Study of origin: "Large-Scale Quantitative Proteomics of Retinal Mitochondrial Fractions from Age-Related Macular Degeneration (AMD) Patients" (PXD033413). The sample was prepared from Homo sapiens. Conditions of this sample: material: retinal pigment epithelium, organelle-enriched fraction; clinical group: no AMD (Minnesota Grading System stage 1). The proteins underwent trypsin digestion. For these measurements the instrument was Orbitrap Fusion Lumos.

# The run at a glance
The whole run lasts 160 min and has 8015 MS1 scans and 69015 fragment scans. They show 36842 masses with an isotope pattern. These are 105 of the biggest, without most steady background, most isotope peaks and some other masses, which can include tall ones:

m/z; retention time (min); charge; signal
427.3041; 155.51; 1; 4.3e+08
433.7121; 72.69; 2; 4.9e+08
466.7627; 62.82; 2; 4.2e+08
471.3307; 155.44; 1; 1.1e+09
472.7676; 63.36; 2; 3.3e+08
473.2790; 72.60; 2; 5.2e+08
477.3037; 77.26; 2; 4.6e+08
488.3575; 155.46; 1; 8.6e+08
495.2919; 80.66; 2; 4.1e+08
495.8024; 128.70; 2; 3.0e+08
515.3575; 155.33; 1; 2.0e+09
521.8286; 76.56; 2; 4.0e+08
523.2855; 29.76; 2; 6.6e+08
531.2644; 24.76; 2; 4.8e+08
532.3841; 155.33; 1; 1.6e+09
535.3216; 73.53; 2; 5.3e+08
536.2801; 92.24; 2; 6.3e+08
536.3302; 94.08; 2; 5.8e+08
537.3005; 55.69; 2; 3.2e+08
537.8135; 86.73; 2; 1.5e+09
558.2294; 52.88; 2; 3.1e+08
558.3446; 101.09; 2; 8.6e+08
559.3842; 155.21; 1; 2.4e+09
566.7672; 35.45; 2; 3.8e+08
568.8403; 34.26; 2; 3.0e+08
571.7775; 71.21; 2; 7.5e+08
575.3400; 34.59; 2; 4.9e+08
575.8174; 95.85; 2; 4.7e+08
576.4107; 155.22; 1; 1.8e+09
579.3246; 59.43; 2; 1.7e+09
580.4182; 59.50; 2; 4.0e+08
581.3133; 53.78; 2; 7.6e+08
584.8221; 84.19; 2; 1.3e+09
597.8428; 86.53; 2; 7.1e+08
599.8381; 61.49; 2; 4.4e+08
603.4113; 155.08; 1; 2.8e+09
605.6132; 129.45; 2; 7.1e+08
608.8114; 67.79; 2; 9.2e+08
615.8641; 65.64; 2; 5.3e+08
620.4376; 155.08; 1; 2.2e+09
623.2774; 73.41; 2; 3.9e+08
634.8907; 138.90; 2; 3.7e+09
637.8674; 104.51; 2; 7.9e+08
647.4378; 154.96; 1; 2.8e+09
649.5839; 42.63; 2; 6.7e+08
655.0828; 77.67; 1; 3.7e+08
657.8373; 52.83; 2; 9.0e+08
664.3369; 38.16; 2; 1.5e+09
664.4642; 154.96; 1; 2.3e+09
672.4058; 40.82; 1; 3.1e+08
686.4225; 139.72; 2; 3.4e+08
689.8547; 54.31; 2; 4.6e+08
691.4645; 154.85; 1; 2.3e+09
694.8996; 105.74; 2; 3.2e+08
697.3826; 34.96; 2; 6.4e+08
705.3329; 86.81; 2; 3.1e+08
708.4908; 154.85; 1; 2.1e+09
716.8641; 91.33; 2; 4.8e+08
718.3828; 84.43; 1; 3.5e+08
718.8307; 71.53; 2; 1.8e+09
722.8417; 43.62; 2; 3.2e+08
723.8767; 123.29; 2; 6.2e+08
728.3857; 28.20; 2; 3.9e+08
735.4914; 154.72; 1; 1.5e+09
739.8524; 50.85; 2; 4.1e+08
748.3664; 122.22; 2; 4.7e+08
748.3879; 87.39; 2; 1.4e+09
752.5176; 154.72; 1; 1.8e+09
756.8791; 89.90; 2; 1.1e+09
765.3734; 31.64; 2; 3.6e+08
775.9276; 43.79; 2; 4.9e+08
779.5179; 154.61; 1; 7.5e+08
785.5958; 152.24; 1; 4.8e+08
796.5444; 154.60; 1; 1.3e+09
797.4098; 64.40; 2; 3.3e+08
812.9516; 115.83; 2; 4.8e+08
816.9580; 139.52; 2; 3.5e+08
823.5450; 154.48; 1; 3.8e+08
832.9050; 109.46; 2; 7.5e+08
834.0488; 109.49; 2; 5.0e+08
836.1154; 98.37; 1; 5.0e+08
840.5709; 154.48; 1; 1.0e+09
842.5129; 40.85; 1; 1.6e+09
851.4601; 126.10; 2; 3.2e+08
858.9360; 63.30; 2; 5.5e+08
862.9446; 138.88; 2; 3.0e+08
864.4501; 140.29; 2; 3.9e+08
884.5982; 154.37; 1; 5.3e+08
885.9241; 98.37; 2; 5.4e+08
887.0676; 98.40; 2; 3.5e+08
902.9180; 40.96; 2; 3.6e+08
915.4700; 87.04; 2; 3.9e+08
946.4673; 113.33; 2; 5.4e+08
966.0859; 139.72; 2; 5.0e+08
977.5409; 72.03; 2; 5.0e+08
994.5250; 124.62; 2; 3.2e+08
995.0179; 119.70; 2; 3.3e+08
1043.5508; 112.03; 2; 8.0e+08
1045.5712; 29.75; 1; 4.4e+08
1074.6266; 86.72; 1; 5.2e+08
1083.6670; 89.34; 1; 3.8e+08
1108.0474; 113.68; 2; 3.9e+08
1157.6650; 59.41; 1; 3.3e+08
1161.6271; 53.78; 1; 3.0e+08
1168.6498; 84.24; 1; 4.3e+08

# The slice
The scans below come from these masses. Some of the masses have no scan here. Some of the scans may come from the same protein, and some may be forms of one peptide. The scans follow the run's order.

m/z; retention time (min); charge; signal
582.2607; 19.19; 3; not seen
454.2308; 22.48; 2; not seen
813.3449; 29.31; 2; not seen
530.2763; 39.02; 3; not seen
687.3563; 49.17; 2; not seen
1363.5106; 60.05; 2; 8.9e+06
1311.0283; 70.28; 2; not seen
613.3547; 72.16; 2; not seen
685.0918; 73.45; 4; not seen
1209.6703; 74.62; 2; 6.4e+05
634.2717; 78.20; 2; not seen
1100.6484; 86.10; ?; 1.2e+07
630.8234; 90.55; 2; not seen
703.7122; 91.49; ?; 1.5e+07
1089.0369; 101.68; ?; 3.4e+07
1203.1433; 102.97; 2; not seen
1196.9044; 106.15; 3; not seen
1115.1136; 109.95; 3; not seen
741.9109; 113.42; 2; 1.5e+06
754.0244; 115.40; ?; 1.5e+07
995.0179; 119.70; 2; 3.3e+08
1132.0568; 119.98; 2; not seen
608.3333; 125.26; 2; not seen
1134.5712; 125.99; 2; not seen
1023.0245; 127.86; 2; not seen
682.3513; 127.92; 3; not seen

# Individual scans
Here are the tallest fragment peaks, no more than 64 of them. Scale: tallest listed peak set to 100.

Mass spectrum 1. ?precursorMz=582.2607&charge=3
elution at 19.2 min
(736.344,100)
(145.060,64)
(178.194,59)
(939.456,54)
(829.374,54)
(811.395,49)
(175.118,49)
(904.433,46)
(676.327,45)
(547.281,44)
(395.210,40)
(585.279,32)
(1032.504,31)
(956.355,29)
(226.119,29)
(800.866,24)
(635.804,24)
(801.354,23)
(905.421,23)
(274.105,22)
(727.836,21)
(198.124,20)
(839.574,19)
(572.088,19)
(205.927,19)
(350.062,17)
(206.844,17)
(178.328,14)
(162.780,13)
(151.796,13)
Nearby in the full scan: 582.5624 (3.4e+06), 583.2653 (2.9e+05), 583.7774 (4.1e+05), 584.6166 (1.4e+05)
Interpreted peaks: 175.118 -> y1, 547.281 -> y4, 676.327 -> y5, 395.210 -> y6 2+, 904.433 -> y7, 1032.504 -> y8, 585.279 -> y9 2+, 635.804 -> y10 2+, 736.344 -> y12 2+, 800.866 -> y13 2+, 829.374 -> y14 2+, 145.060 -> b2, 274.105 -> b3, 956.355 -> b9, 727.836 -> y12-NH3 2+
ID: SGESNTHQDIEEKDR - 0.99

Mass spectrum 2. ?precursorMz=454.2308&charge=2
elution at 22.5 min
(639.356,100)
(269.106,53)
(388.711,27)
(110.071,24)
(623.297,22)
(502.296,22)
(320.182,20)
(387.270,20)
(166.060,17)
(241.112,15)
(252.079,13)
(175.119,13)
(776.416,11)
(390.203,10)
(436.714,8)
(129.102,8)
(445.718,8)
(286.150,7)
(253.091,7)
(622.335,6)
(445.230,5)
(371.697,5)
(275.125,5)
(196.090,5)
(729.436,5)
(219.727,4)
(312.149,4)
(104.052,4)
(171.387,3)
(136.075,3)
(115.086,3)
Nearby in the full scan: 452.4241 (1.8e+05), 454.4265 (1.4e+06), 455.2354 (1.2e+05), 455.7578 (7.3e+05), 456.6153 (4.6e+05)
Interpreted peaks: 175.119 -> y1, 387.270 -> y3, 502.296 -> y4, 639.356 -> y5, 320.182 -> y5 2+, 776.416 -> y6, 388.711 -> y6 2+, 269.106 -> b2, 622.335 -> y5-NH3, 241.112 -> a2, 445.230 -> p-H2O 2+, 445.718 -> p-NH3 2+, 253.091 -> int(HD), 275.125 -> int(HH), 104.052 -> Imm-M, 110.071 -> Imm-H
ID: MHHDIVR - 0.99

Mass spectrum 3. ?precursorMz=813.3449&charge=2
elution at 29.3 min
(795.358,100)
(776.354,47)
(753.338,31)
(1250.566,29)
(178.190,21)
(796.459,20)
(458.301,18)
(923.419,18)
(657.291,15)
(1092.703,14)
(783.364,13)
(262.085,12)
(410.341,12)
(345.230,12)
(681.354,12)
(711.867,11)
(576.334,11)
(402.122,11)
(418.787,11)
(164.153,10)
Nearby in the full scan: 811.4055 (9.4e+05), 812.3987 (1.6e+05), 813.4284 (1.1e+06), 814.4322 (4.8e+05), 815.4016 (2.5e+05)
Interpreted peaks: 776.354 -> y7, 923.419 -> y8, 1250.566 -> y11, 262.085 -> b2
ID: TC[+57.0215]NPETFPSSNESR - 0.90

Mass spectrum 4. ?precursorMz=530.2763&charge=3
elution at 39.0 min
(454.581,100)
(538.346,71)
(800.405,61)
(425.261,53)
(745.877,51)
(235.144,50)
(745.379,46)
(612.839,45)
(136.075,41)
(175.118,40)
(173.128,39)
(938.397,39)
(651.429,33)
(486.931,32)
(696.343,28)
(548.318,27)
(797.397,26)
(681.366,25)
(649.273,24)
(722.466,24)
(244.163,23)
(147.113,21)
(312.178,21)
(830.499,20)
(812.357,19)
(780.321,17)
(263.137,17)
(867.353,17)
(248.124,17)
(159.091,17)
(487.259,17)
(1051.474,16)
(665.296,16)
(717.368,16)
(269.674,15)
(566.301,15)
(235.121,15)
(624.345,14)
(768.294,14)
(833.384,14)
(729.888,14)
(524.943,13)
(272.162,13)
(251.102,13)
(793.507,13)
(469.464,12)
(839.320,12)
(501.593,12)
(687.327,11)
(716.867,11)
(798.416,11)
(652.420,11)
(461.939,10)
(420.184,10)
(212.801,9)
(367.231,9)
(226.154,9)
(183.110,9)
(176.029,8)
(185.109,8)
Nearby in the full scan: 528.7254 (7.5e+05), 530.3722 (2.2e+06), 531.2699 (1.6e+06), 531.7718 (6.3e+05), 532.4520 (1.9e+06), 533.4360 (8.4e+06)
Interpreted peaks: 175.118 -> y1, 312.178 -> y2, 425.261 -> y3, 538.346 -> y4, 269.674 -> y4 2+, 651.429 -> y5, 722.466 -> y6, 793.507 -> y7, 716.867 -> y13 2+, 745.379 -> y14 2+, 867.353 -> b9, 938.397 -> b10, 1051.474 -> b11, 649.273 -> b7-H2O, 717.368 -> y13 2+ isotope, 745.877 -> y14 2+ isotope
ID: VGN[+0.9840]GHSNEAALILHR - 0.80; or VGNGHSN[+0.9840]EAALILHR - 0.15

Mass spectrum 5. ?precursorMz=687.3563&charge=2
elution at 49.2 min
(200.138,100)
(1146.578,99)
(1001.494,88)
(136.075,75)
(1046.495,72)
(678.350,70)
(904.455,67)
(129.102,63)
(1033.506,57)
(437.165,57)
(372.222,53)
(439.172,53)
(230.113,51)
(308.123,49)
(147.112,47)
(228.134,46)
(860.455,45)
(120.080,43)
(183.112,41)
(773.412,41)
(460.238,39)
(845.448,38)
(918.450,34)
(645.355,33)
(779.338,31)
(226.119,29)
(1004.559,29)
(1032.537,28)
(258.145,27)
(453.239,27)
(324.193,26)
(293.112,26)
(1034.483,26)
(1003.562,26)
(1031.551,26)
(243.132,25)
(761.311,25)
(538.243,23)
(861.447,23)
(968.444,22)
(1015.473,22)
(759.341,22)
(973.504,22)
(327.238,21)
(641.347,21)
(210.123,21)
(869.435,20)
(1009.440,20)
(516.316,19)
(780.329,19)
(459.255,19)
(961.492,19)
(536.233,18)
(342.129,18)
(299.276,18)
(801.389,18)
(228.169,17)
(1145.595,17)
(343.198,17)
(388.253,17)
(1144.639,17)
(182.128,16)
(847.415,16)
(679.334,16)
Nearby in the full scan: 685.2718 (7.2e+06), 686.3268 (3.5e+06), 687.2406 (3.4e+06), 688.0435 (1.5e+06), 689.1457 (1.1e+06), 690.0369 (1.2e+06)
Interpreted peaks: 147.112 -> y1, 388.253 -> y3, 516.316 -> y4, 645.355 -> y5, 773.412 -> y6, 904.455 -> y7, 1033.506 -> y8, 1146.578 -> y9, 228.134 -> b2, 129.102 -> y1-H2O, 258.145 -> y2-NH3, 1015.473 -> y8-H2O, 210.123 -> b2-H2O, 324.193 -> b3-NH3, 453.239 -> b4-NH3, 968.444 -> b8-H2O, 200.138 -> a2, 678.350 -> p-H2O 2+
ID: QVLEMQEQLQK - 0.99

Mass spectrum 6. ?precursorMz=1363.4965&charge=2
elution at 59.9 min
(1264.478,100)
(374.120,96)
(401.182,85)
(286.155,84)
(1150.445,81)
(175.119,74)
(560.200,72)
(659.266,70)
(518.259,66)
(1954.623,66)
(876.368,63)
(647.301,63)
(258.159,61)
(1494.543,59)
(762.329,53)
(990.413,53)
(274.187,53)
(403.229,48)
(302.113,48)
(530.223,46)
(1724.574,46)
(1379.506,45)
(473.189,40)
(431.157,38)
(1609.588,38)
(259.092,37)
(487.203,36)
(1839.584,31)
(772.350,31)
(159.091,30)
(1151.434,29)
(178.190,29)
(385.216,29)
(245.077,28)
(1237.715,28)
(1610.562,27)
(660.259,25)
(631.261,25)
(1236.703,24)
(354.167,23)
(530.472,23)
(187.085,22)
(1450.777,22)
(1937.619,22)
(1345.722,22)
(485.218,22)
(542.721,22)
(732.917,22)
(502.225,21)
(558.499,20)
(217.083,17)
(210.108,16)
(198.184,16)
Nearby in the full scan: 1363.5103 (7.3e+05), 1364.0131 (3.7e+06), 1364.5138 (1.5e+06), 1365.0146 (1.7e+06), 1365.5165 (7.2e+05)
Interpreted peaks: 175.119 -> y1, 274.187 -> y2, 403.229 -> y3, 518.259 -> y4, 647.301 -> y5, 762.329 -> y6, 876.368 -> y7, 990.413 -> y8, 1150.445 -> y9, 1264.478 -> y10, 1379.506 -> y11, 1494.543 -> y12, 1609.588 -> y13, 1724.574 -> y14, 1954.623 -> y16, 286.155 -> b2, 401.182 -> b3, 530.223 -> b4, 659.266 -> b5, 772.350 -> b6, 385.216 -> y3-H2O, 1937.619 -> y16-NH3, 258.159 -> a2, 502.225 -> a4, 217.083 -> int(DE-CO), 245.077 -> int(DE), 259.092 -> int(EE), 302.113 -> int(WD), 374.120 -> int(DEE), 431.157 -> int(WDE), 473.189 -> int(EIDD), 487.203 -> int(DEEI), 560.200 -> int(WDEE), 159.091 -> Imm-W
ID: VWDEEIDDDDDDNC[+57.0215]NNDEDEVR - 0.99

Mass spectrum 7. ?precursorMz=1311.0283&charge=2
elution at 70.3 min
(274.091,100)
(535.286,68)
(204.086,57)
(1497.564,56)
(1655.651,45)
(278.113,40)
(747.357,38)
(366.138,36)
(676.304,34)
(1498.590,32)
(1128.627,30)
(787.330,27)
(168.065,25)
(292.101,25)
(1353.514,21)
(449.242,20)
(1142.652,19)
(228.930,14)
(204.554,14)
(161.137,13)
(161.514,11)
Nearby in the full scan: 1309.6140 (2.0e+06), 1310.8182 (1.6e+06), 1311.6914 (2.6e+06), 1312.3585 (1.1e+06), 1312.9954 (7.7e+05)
Interpreted peaks: 676.304 -> y6, 1353.514 -> y12, 1497.564 -> y14, 1655.651 -> y16, 278.113 -> b2, 787.330 -> y7-NH3
ID: YNLDEETTSAGSGDDFDQGDNGWK - 0.60

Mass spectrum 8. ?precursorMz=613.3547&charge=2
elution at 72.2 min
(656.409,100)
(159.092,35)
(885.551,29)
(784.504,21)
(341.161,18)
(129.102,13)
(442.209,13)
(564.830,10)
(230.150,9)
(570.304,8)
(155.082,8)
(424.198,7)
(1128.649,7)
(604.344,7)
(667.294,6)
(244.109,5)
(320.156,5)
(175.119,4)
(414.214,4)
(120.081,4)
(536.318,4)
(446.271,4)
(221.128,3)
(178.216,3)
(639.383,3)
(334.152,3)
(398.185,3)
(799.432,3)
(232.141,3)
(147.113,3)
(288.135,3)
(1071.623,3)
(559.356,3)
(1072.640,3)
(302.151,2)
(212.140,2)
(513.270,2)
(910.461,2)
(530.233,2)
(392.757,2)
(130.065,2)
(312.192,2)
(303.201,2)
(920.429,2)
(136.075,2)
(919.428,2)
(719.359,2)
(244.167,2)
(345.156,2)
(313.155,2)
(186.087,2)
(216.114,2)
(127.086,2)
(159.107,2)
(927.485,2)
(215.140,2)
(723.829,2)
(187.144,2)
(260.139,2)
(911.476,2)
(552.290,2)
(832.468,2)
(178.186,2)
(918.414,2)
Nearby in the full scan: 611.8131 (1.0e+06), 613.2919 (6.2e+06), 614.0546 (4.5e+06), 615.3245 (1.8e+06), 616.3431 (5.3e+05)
Interpreted peaks: 175.119 -> y1, 232.141 -> y2, 446.271 -> y4, 559.356 -> y5, 656.409 -> y6, 784.504 -> y7, 392.757 -> y7 2+, 885.551 -> y8, 1071.623 -> y9, 536.318 -> y9 2+, 1128.649 -> y10, 564.830 -> y10 2+, 155.082 -> b2, 341.161 -> b3, 442.209 -> b4, 570.304 -> b5, 639.383 -> y6-NH3, 424.198 -> b4-H2O, 552.290 -> b5-H2O, 127.086 -> a2, 414.214 -> a4, 187.144 -> int(IT-CO), 212.140 -> int(TK-H2O), 215.140 -> int(IT), 216.114 -> int(GW-CO), 230.150 -> int(TK), 244.109 -> int(GW), 260.139 -> int(WT-CO), 288.135 -> int(WT), 312.192 -> int(PIT), 345.156 -> int(GWT), 159.092 -> Imm-W
ID: PGWTKPITIGR - 0.99

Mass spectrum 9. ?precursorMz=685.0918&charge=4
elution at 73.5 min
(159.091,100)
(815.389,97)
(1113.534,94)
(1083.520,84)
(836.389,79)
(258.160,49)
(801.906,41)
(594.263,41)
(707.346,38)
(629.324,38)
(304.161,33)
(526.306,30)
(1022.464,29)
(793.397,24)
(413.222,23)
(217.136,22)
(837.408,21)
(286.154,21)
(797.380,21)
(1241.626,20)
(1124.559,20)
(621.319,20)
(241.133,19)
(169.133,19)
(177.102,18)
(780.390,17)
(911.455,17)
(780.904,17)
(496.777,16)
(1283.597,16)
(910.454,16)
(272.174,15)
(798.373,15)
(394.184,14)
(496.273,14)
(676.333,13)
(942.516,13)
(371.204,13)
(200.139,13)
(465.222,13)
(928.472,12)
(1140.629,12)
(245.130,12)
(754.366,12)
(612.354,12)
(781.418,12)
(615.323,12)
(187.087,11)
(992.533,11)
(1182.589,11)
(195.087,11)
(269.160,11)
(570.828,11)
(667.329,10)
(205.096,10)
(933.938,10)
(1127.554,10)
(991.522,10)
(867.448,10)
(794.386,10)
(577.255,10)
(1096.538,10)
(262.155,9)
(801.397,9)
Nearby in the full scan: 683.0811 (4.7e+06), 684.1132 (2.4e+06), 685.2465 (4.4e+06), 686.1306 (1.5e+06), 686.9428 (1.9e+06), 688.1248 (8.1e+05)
Interpreted peaks: 371.204 -> y3, 615.323 -> y5, 801.397 -> y7, 1113.534 -> y10, 1241.626 -> y11, 621.319 -> y11 2+, 801.906 -> y14 2+, 195.087 -> b2, 394.184 -> b4, 465.222 -> b5, 594.263 -> b6, 707.346 -> b7, 836.389 -> b8, 1022.464 -> b9, 177.102 -> y3-H2O 2+, 793.397 -> y14-NH3 2+, 205.096 -> int(GF), 217.136 -> int(ML-CO), 245.130 -> int(ML), 159.091 -> Imm-W
ID: GHQAAEIEWLGFR[+0.9840]KPSQADMLHSK - 0.98

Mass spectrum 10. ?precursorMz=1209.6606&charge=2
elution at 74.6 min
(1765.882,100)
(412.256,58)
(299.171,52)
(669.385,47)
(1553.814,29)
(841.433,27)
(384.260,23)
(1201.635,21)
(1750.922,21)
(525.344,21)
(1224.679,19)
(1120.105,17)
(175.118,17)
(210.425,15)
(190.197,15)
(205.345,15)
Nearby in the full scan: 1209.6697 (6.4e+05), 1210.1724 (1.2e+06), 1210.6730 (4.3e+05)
Interpreted peaks: 175.118 -> y1, 669.385 -> y5, 841.433 -> y7, 1553.814 -> y13, 1765.882 -> y15, 299.171 -> b3, 412.256 -> b4, 525.344 -> b5, 384.260 -> y3-NH3
ID: IANLLKPDKEIVQDGDHMIIR - 0.90

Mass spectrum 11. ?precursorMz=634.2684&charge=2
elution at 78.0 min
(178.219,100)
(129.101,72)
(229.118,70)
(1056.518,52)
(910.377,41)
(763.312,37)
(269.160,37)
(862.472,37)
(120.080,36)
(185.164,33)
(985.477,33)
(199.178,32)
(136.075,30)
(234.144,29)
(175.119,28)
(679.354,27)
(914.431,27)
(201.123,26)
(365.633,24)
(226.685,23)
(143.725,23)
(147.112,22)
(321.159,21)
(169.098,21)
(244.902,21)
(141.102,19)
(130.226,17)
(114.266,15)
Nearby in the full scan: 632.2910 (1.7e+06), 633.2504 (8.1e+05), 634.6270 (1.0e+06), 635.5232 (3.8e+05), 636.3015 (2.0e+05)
Interpreted peaks: 269.160 -> y2, 763.312 -> y6, 910.377 -> y7, 229.118 -> b2, 201.123 -> a2, 120.080 -> Imm-F
ID: IDEFESMM[+15.9949]HL - 0.45; or IDEFESM[+15.9949]MHL - 0.40

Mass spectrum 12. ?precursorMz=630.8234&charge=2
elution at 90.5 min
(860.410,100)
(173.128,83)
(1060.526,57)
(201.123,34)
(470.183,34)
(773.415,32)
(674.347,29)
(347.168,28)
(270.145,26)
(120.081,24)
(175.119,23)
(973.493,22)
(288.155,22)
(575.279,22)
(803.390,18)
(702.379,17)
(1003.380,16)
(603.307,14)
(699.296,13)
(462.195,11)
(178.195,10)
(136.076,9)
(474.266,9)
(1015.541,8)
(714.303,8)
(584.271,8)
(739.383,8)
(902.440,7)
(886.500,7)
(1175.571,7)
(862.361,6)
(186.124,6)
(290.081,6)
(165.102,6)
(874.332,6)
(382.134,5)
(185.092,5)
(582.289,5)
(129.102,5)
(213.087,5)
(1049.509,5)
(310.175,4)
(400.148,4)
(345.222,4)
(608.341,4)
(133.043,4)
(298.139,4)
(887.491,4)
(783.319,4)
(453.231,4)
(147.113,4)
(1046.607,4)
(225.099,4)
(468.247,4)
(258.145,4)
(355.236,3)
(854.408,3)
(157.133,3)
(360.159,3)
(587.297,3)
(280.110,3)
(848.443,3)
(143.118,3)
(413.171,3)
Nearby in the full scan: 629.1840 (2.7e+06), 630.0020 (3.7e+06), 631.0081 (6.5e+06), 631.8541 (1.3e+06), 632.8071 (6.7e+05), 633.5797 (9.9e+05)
Interpreted peaks: 175.119 -> y1, 347.168 -> y3, 462.195 -> y4, 575.279 -> y5, 674.347 -> y6, 803.390 -> y7, 860.410 -> y8, 973.493 -> y9, 1060.526 -> y10, 201.123 -> b2, 288.155 -> b3, 270.145 -> b3-H2O, 173.128 -> a2, 258.145 -> int(SLG)
ID: SLSLGEVLDGDR - 0.99
Looks chimeric with: HSMNPFC[+57.0215]EIAVEEAVR/3 at m/z 630.29, with 225.099 -> b2, 345.222 -> y3, 470.183 -> b4, 474.266 -> y4, 603.307 -> y5, 702.379 -> y6, 714.303 -> b6, 773.415 -> y7, 874.332 -> b7, 886.500 -> y8, 1003.380 -> b8, 1015.541 -> y9, 1175.571 -> y10

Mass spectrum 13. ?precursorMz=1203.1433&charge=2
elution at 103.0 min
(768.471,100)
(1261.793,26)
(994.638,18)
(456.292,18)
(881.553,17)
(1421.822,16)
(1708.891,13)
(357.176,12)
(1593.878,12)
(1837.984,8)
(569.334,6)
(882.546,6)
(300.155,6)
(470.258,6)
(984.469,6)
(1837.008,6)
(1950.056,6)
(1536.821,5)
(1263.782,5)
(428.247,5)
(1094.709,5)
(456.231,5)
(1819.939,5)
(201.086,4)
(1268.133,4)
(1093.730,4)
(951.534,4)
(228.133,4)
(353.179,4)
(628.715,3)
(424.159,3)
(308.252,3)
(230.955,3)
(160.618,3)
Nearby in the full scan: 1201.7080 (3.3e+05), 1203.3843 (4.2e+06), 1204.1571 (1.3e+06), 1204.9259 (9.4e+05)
Interpreted peaks: 456.292 -> y4, 768.471 -> y7, 881.553 -> y8, 994.638 -> y9, 1261.793 -> y12, 1421.822 -> y13, 1593.878 -> y15, 1708.891 -> y16, 1950.056 -> y18, 228.133 -> b3, 357.176 -> b4, 569.334 -> b6, 984.469 -> b10, 1819.939 -> y17-NH3, 201.086 -> int(AE), 300.155 -> int(VAE), 470.258 -> int(EVLQ)
ID: GVAEVLQDGDC[+57.0215]PAVLIPSKPLAR - 0.99

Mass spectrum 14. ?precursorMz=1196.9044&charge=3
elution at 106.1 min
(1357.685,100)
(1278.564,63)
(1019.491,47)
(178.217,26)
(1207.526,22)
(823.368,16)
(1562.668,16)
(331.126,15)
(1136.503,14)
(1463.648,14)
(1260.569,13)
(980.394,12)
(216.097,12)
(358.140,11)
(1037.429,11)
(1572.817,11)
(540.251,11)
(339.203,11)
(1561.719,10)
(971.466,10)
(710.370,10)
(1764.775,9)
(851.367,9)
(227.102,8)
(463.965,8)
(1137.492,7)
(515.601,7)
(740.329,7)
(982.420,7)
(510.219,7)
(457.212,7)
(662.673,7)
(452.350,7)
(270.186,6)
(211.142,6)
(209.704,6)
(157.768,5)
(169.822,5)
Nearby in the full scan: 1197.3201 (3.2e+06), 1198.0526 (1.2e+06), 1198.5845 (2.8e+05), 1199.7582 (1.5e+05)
Interpreted peaks: 1019.491 -> y10, 1357.685 -> y13, 851.367 -> b7, 980.394 -> b8, 1037.429 -> b9, 1136.503 -> b10, 1207.526 -> b11, 1278.564 -> b12, 1561.719 -> b15, 510.219 -> b9-H2O 2+, 1260.569 -> b12-H2O, 823.368 -> a7, 211.142 -> int(LP), 227.102 -> int(PE), 339.203 -> int(PLQ), 358.140 -> int(PEM), 457.212 -> int(PEMV)
ID: HQQEQEAEGVAAPADPEMVTLPLQPSSTMGQVGR - 0.90

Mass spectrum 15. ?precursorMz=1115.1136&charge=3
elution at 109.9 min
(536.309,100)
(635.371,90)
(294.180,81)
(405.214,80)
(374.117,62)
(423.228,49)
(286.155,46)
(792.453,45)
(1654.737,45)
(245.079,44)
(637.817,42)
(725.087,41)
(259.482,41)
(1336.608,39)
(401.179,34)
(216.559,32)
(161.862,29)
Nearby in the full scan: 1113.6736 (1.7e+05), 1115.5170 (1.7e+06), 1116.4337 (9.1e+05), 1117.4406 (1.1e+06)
Interpreted peaks: 294.180 -> y2, 423.228 -> y3, 536.309 -> y4, 635.371 -> y5, 286.155 -> b2, 401.179 -> b3, 405.214 -> y3-H2O, 374.117 -> int(DEE)
ID: VWDEEIDDDDDDNC[+57.0215]NN[+0.9840]DEDEVRVIEFK - 0.20; or VWDEEIDDDDDDNC[+57.0215]N[+0.9840]NDEDEVRVIEFK - 0.20; or VWDEEIDDDDDDN[+0.9840]C[+57.0215]NNDEDEVRVIEFK - 0.20

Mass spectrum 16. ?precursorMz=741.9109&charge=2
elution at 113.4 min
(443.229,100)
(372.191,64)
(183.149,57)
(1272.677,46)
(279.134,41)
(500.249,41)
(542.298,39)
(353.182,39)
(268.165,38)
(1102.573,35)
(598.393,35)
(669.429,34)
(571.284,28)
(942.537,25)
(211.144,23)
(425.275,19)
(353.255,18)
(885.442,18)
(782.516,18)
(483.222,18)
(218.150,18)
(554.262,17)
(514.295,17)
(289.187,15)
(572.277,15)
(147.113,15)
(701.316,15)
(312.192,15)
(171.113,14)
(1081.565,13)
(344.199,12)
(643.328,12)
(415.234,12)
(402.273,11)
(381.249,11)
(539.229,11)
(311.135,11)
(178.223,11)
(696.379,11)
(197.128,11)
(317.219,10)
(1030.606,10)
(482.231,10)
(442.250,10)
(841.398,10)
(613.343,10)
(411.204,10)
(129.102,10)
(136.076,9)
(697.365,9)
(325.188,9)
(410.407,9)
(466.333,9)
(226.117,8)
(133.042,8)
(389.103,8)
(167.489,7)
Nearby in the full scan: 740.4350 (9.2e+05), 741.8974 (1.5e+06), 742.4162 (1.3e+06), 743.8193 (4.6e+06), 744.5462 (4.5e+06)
Interpreted peaks: none made
ID: no peptide assigned

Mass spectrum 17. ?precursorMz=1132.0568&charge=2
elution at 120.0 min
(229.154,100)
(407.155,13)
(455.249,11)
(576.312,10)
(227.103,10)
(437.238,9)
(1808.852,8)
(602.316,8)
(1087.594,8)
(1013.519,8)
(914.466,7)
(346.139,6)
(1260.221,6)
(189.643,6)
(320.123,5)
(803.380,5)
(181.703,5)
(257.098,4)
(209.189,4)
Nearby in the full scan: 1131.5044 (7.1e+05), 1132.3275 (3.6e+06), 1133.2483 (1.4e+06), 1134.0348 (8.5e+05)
Interpreted peaks: 229.154 -> y2, 455.249 -> y4, 602.316 -> y5, 914.466 -> b8, 1013.519 -> b9, 1808.852 -> b15, 437.238 -> y4-H2O, 227.103 -> int(PE), 407.155 -> int(YNE)
ID: NALKQETEVELYNEFPEPI - 0.90

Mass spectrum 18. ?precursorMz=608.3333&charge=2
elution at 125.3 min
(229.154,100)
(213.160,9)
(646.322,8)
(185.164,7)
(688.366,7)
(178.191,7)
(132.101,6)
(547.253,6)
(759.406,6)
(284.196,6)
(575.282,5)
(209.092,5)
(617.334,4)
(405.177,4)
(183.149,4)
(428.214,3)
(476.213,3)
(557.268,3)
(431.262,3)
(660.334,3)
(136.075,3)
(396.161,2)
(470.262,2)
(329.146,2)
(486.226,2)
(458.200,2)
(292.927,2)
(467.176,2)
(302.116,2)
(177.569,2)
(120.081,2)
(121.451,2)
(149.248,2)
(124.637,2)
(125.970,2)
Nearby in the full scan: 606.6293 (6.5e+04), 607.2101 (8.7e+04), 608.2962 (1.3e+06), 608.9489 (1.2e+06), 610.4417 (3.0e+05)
Interpreted peaks: 132.101 -> y1, 229.154 -> y2, 213.160 -> b2, 284.196 -> b3, 431.262 -> b4, 617.334 -> b6, 688.366 -> b7, 759.406 -> b8, 185.164 -> a2, 329.146 -> int(ADAA), 405.177 -> int(AFAD), 120.081 -> Imm-F
ID: IVAFADAAVEPI - 0.99

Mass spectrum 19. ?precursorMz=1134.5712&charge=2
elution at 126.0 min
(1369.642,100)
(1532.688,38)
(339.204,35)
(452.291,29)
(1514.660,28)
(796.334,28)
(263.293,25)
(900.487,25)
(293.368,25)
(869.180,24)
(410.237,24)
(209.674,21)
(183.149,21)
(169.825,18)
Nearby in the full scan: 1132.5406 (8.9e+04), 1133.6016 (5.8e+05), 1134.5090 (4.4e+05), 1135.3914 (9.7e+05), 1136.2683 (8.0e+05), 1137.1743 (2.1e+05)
Interpreted peaks: 1369.642 -> y12, 1532.688 -> y13, 452.291 -> b4, 183.149 -> a2, 339.204 -> int(PLQ), 410.237 -> int(PLQA)
ID: LPLQANVYPMTTMAYIQDAK - 0.60

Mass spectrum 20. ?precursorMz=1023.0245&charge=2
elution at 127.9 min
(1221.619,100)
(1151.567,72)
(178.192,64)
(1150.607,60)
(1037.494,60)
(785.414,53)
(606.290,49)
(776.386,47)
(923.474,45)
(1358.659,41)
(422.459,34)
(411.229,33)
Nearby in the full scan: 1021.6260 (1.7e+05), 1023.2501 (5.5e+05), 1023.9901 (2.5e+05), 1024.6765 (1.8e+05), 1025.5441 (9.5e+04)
Interpreted peaks: 606.290 -> y6, 776.386 -> y8, 923.474 -> y9, 1037.494 -> y10, 1150.607 -> y11, 1221.619 -> y12, 1358.659 -> y13
ID: ELFSPLHALNFGIGGDTTR - 0.90

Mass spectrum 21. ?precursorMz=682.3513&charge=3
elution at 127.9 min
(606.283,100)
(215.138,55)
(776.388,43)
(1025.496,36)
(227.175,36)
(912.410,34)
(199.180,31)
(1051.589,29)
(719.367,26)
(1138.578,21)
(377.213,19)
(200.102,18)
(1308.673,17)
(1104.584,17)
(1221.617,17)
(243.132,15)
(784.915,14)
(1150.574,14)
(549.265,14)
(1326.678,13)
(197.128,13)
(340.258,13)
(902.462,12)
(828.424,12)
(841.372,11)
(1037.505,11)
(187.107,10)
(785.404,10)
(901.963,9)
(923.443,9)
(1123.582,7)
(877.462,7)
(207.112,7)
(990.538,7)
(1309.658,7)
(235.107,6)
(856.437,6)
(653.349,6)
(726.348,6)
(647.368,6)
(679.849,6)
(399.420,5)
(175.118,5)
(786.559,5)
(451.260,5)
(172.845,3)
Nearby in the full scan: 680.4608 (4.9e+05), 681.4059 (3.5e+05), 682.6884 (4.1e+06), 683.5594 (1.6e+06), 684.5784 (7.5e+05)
Same neutral mass as scan 20, in a different charge state and at about the same time. Recurring here: scan 20's y6, y8, y10 and y12.
Interpreted peaks: 175.118 -> y1, 377.213 -> y3, 549.265 -> y5, 606.283 -> y6, 719.367 -> y7, 776.388 -> y8, 923.443 -> y9, 1037.505 -> y10, 1150.574 -> y11, 1221.617 -> y12, 679.849 -> y13 2+, 784.915 -> y15 2+, 828.424 -> y16 2+, 901.963 -> y17 2+, 243.132 -> b2, 1326.678 -> b12, 877.462 -> b8-H2O, 990.538 -> b9-H2O, 1104.584 -> b10-H2O, 1308.673 -> b12-H2O, 1309.658 -> b12-NH3, 215.138 -> a2, 207.112 -> int(FS-CO), 235.107 -> int(FS), 902.462 -> y17 2+ isotope
ID: ELFSPLHALNFGIGGDTTR - 0.99

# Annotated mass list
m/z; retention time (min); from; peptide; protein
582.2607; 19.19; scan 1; SGESNTHQDIEEKDR; CLPX
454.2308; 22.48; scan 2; MHHDIVR; NOTCH2 (or a close relative)
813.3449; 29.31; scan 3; TC[+57.0215]NPETFPSSNESR; SLC44A2
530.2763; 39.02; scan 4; VGN[+0.9840]GHSNEAALILHR (site uncertain); MAN2A1
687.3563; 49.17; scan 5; QVLEMQEQLQK; ATP6V0A2
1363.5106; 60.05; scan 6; VWDEEIDDDDDDNC[+57.0215]NNDEDEVR; ERMN
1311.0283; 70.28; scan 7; YNLDEETTSAGSGDDFDQGDNGWK (uncertain); TM9SF1, if the peptide is right
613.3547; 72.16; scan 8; PGWTKPITIGR; IDH2
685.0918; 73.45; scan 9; GHQAAEIEWLGFR[+0.9840]KPSQADMLHSK; ERMN
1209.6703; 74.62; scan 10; IANLLKPDKEIVQDGDHMIIR; RBP1
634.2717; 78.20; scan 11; IDEFESMM[+15.9949]HL (site uncertain); ERMN
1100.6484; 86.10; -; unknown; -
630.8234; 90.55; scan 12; SLSLGEVLDGDR; TM9SF1
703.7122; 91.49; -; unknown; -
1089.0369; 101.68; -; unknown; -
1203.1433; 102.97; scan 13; GVAEVLQDGDC[+57.0215]PAVLIPSKPLAR; SLC44A2
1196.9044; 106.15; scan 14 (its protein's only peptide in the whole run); HQQEQEAEGVAAPADPEMVTLPLQPSSTMGQVGR; BAK1 (rests on one peptide)
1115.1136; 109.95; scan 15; VWDEEIDDDDDDNC[+57.0215]NN[+0.9840]DEDEVRVIEFK (only a guess); ERMN, if the peptide is right
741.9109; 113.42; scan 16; unknown; -
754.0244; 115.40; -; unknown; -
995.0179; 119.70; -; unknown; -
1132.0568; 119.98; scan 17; NALKQETEVELYNEFPEPI; RAB7A
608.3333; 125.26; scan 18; IVAFADAAVEPI; ACAT1
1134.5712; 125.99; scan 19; LPLQANVYPMTTMAYIQDAK (uncertain); MAN2A1, if the peptide is right
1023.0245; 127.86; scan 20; ELFSPLHALNFGIGGDTTR; PAFAH1B2
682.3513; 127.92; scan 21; ELFSPLHALNFGIGGDTTR; PAFAH1B2

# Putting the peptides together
- Scans 3 and 13: 2 peptides of Choline transporter-like protein 2 (SLC44A2, Q8IWA5). These scans cover residues 148-170 and 407-420 of its 706 residues.
- Scans 6, 9 and 11: 3 peptides of Ermin (ERMN, Q8TAM6). These scans cover residues 151-174, 181-202 and 275-284 of its 284 residues. Scan 15 may belong here too.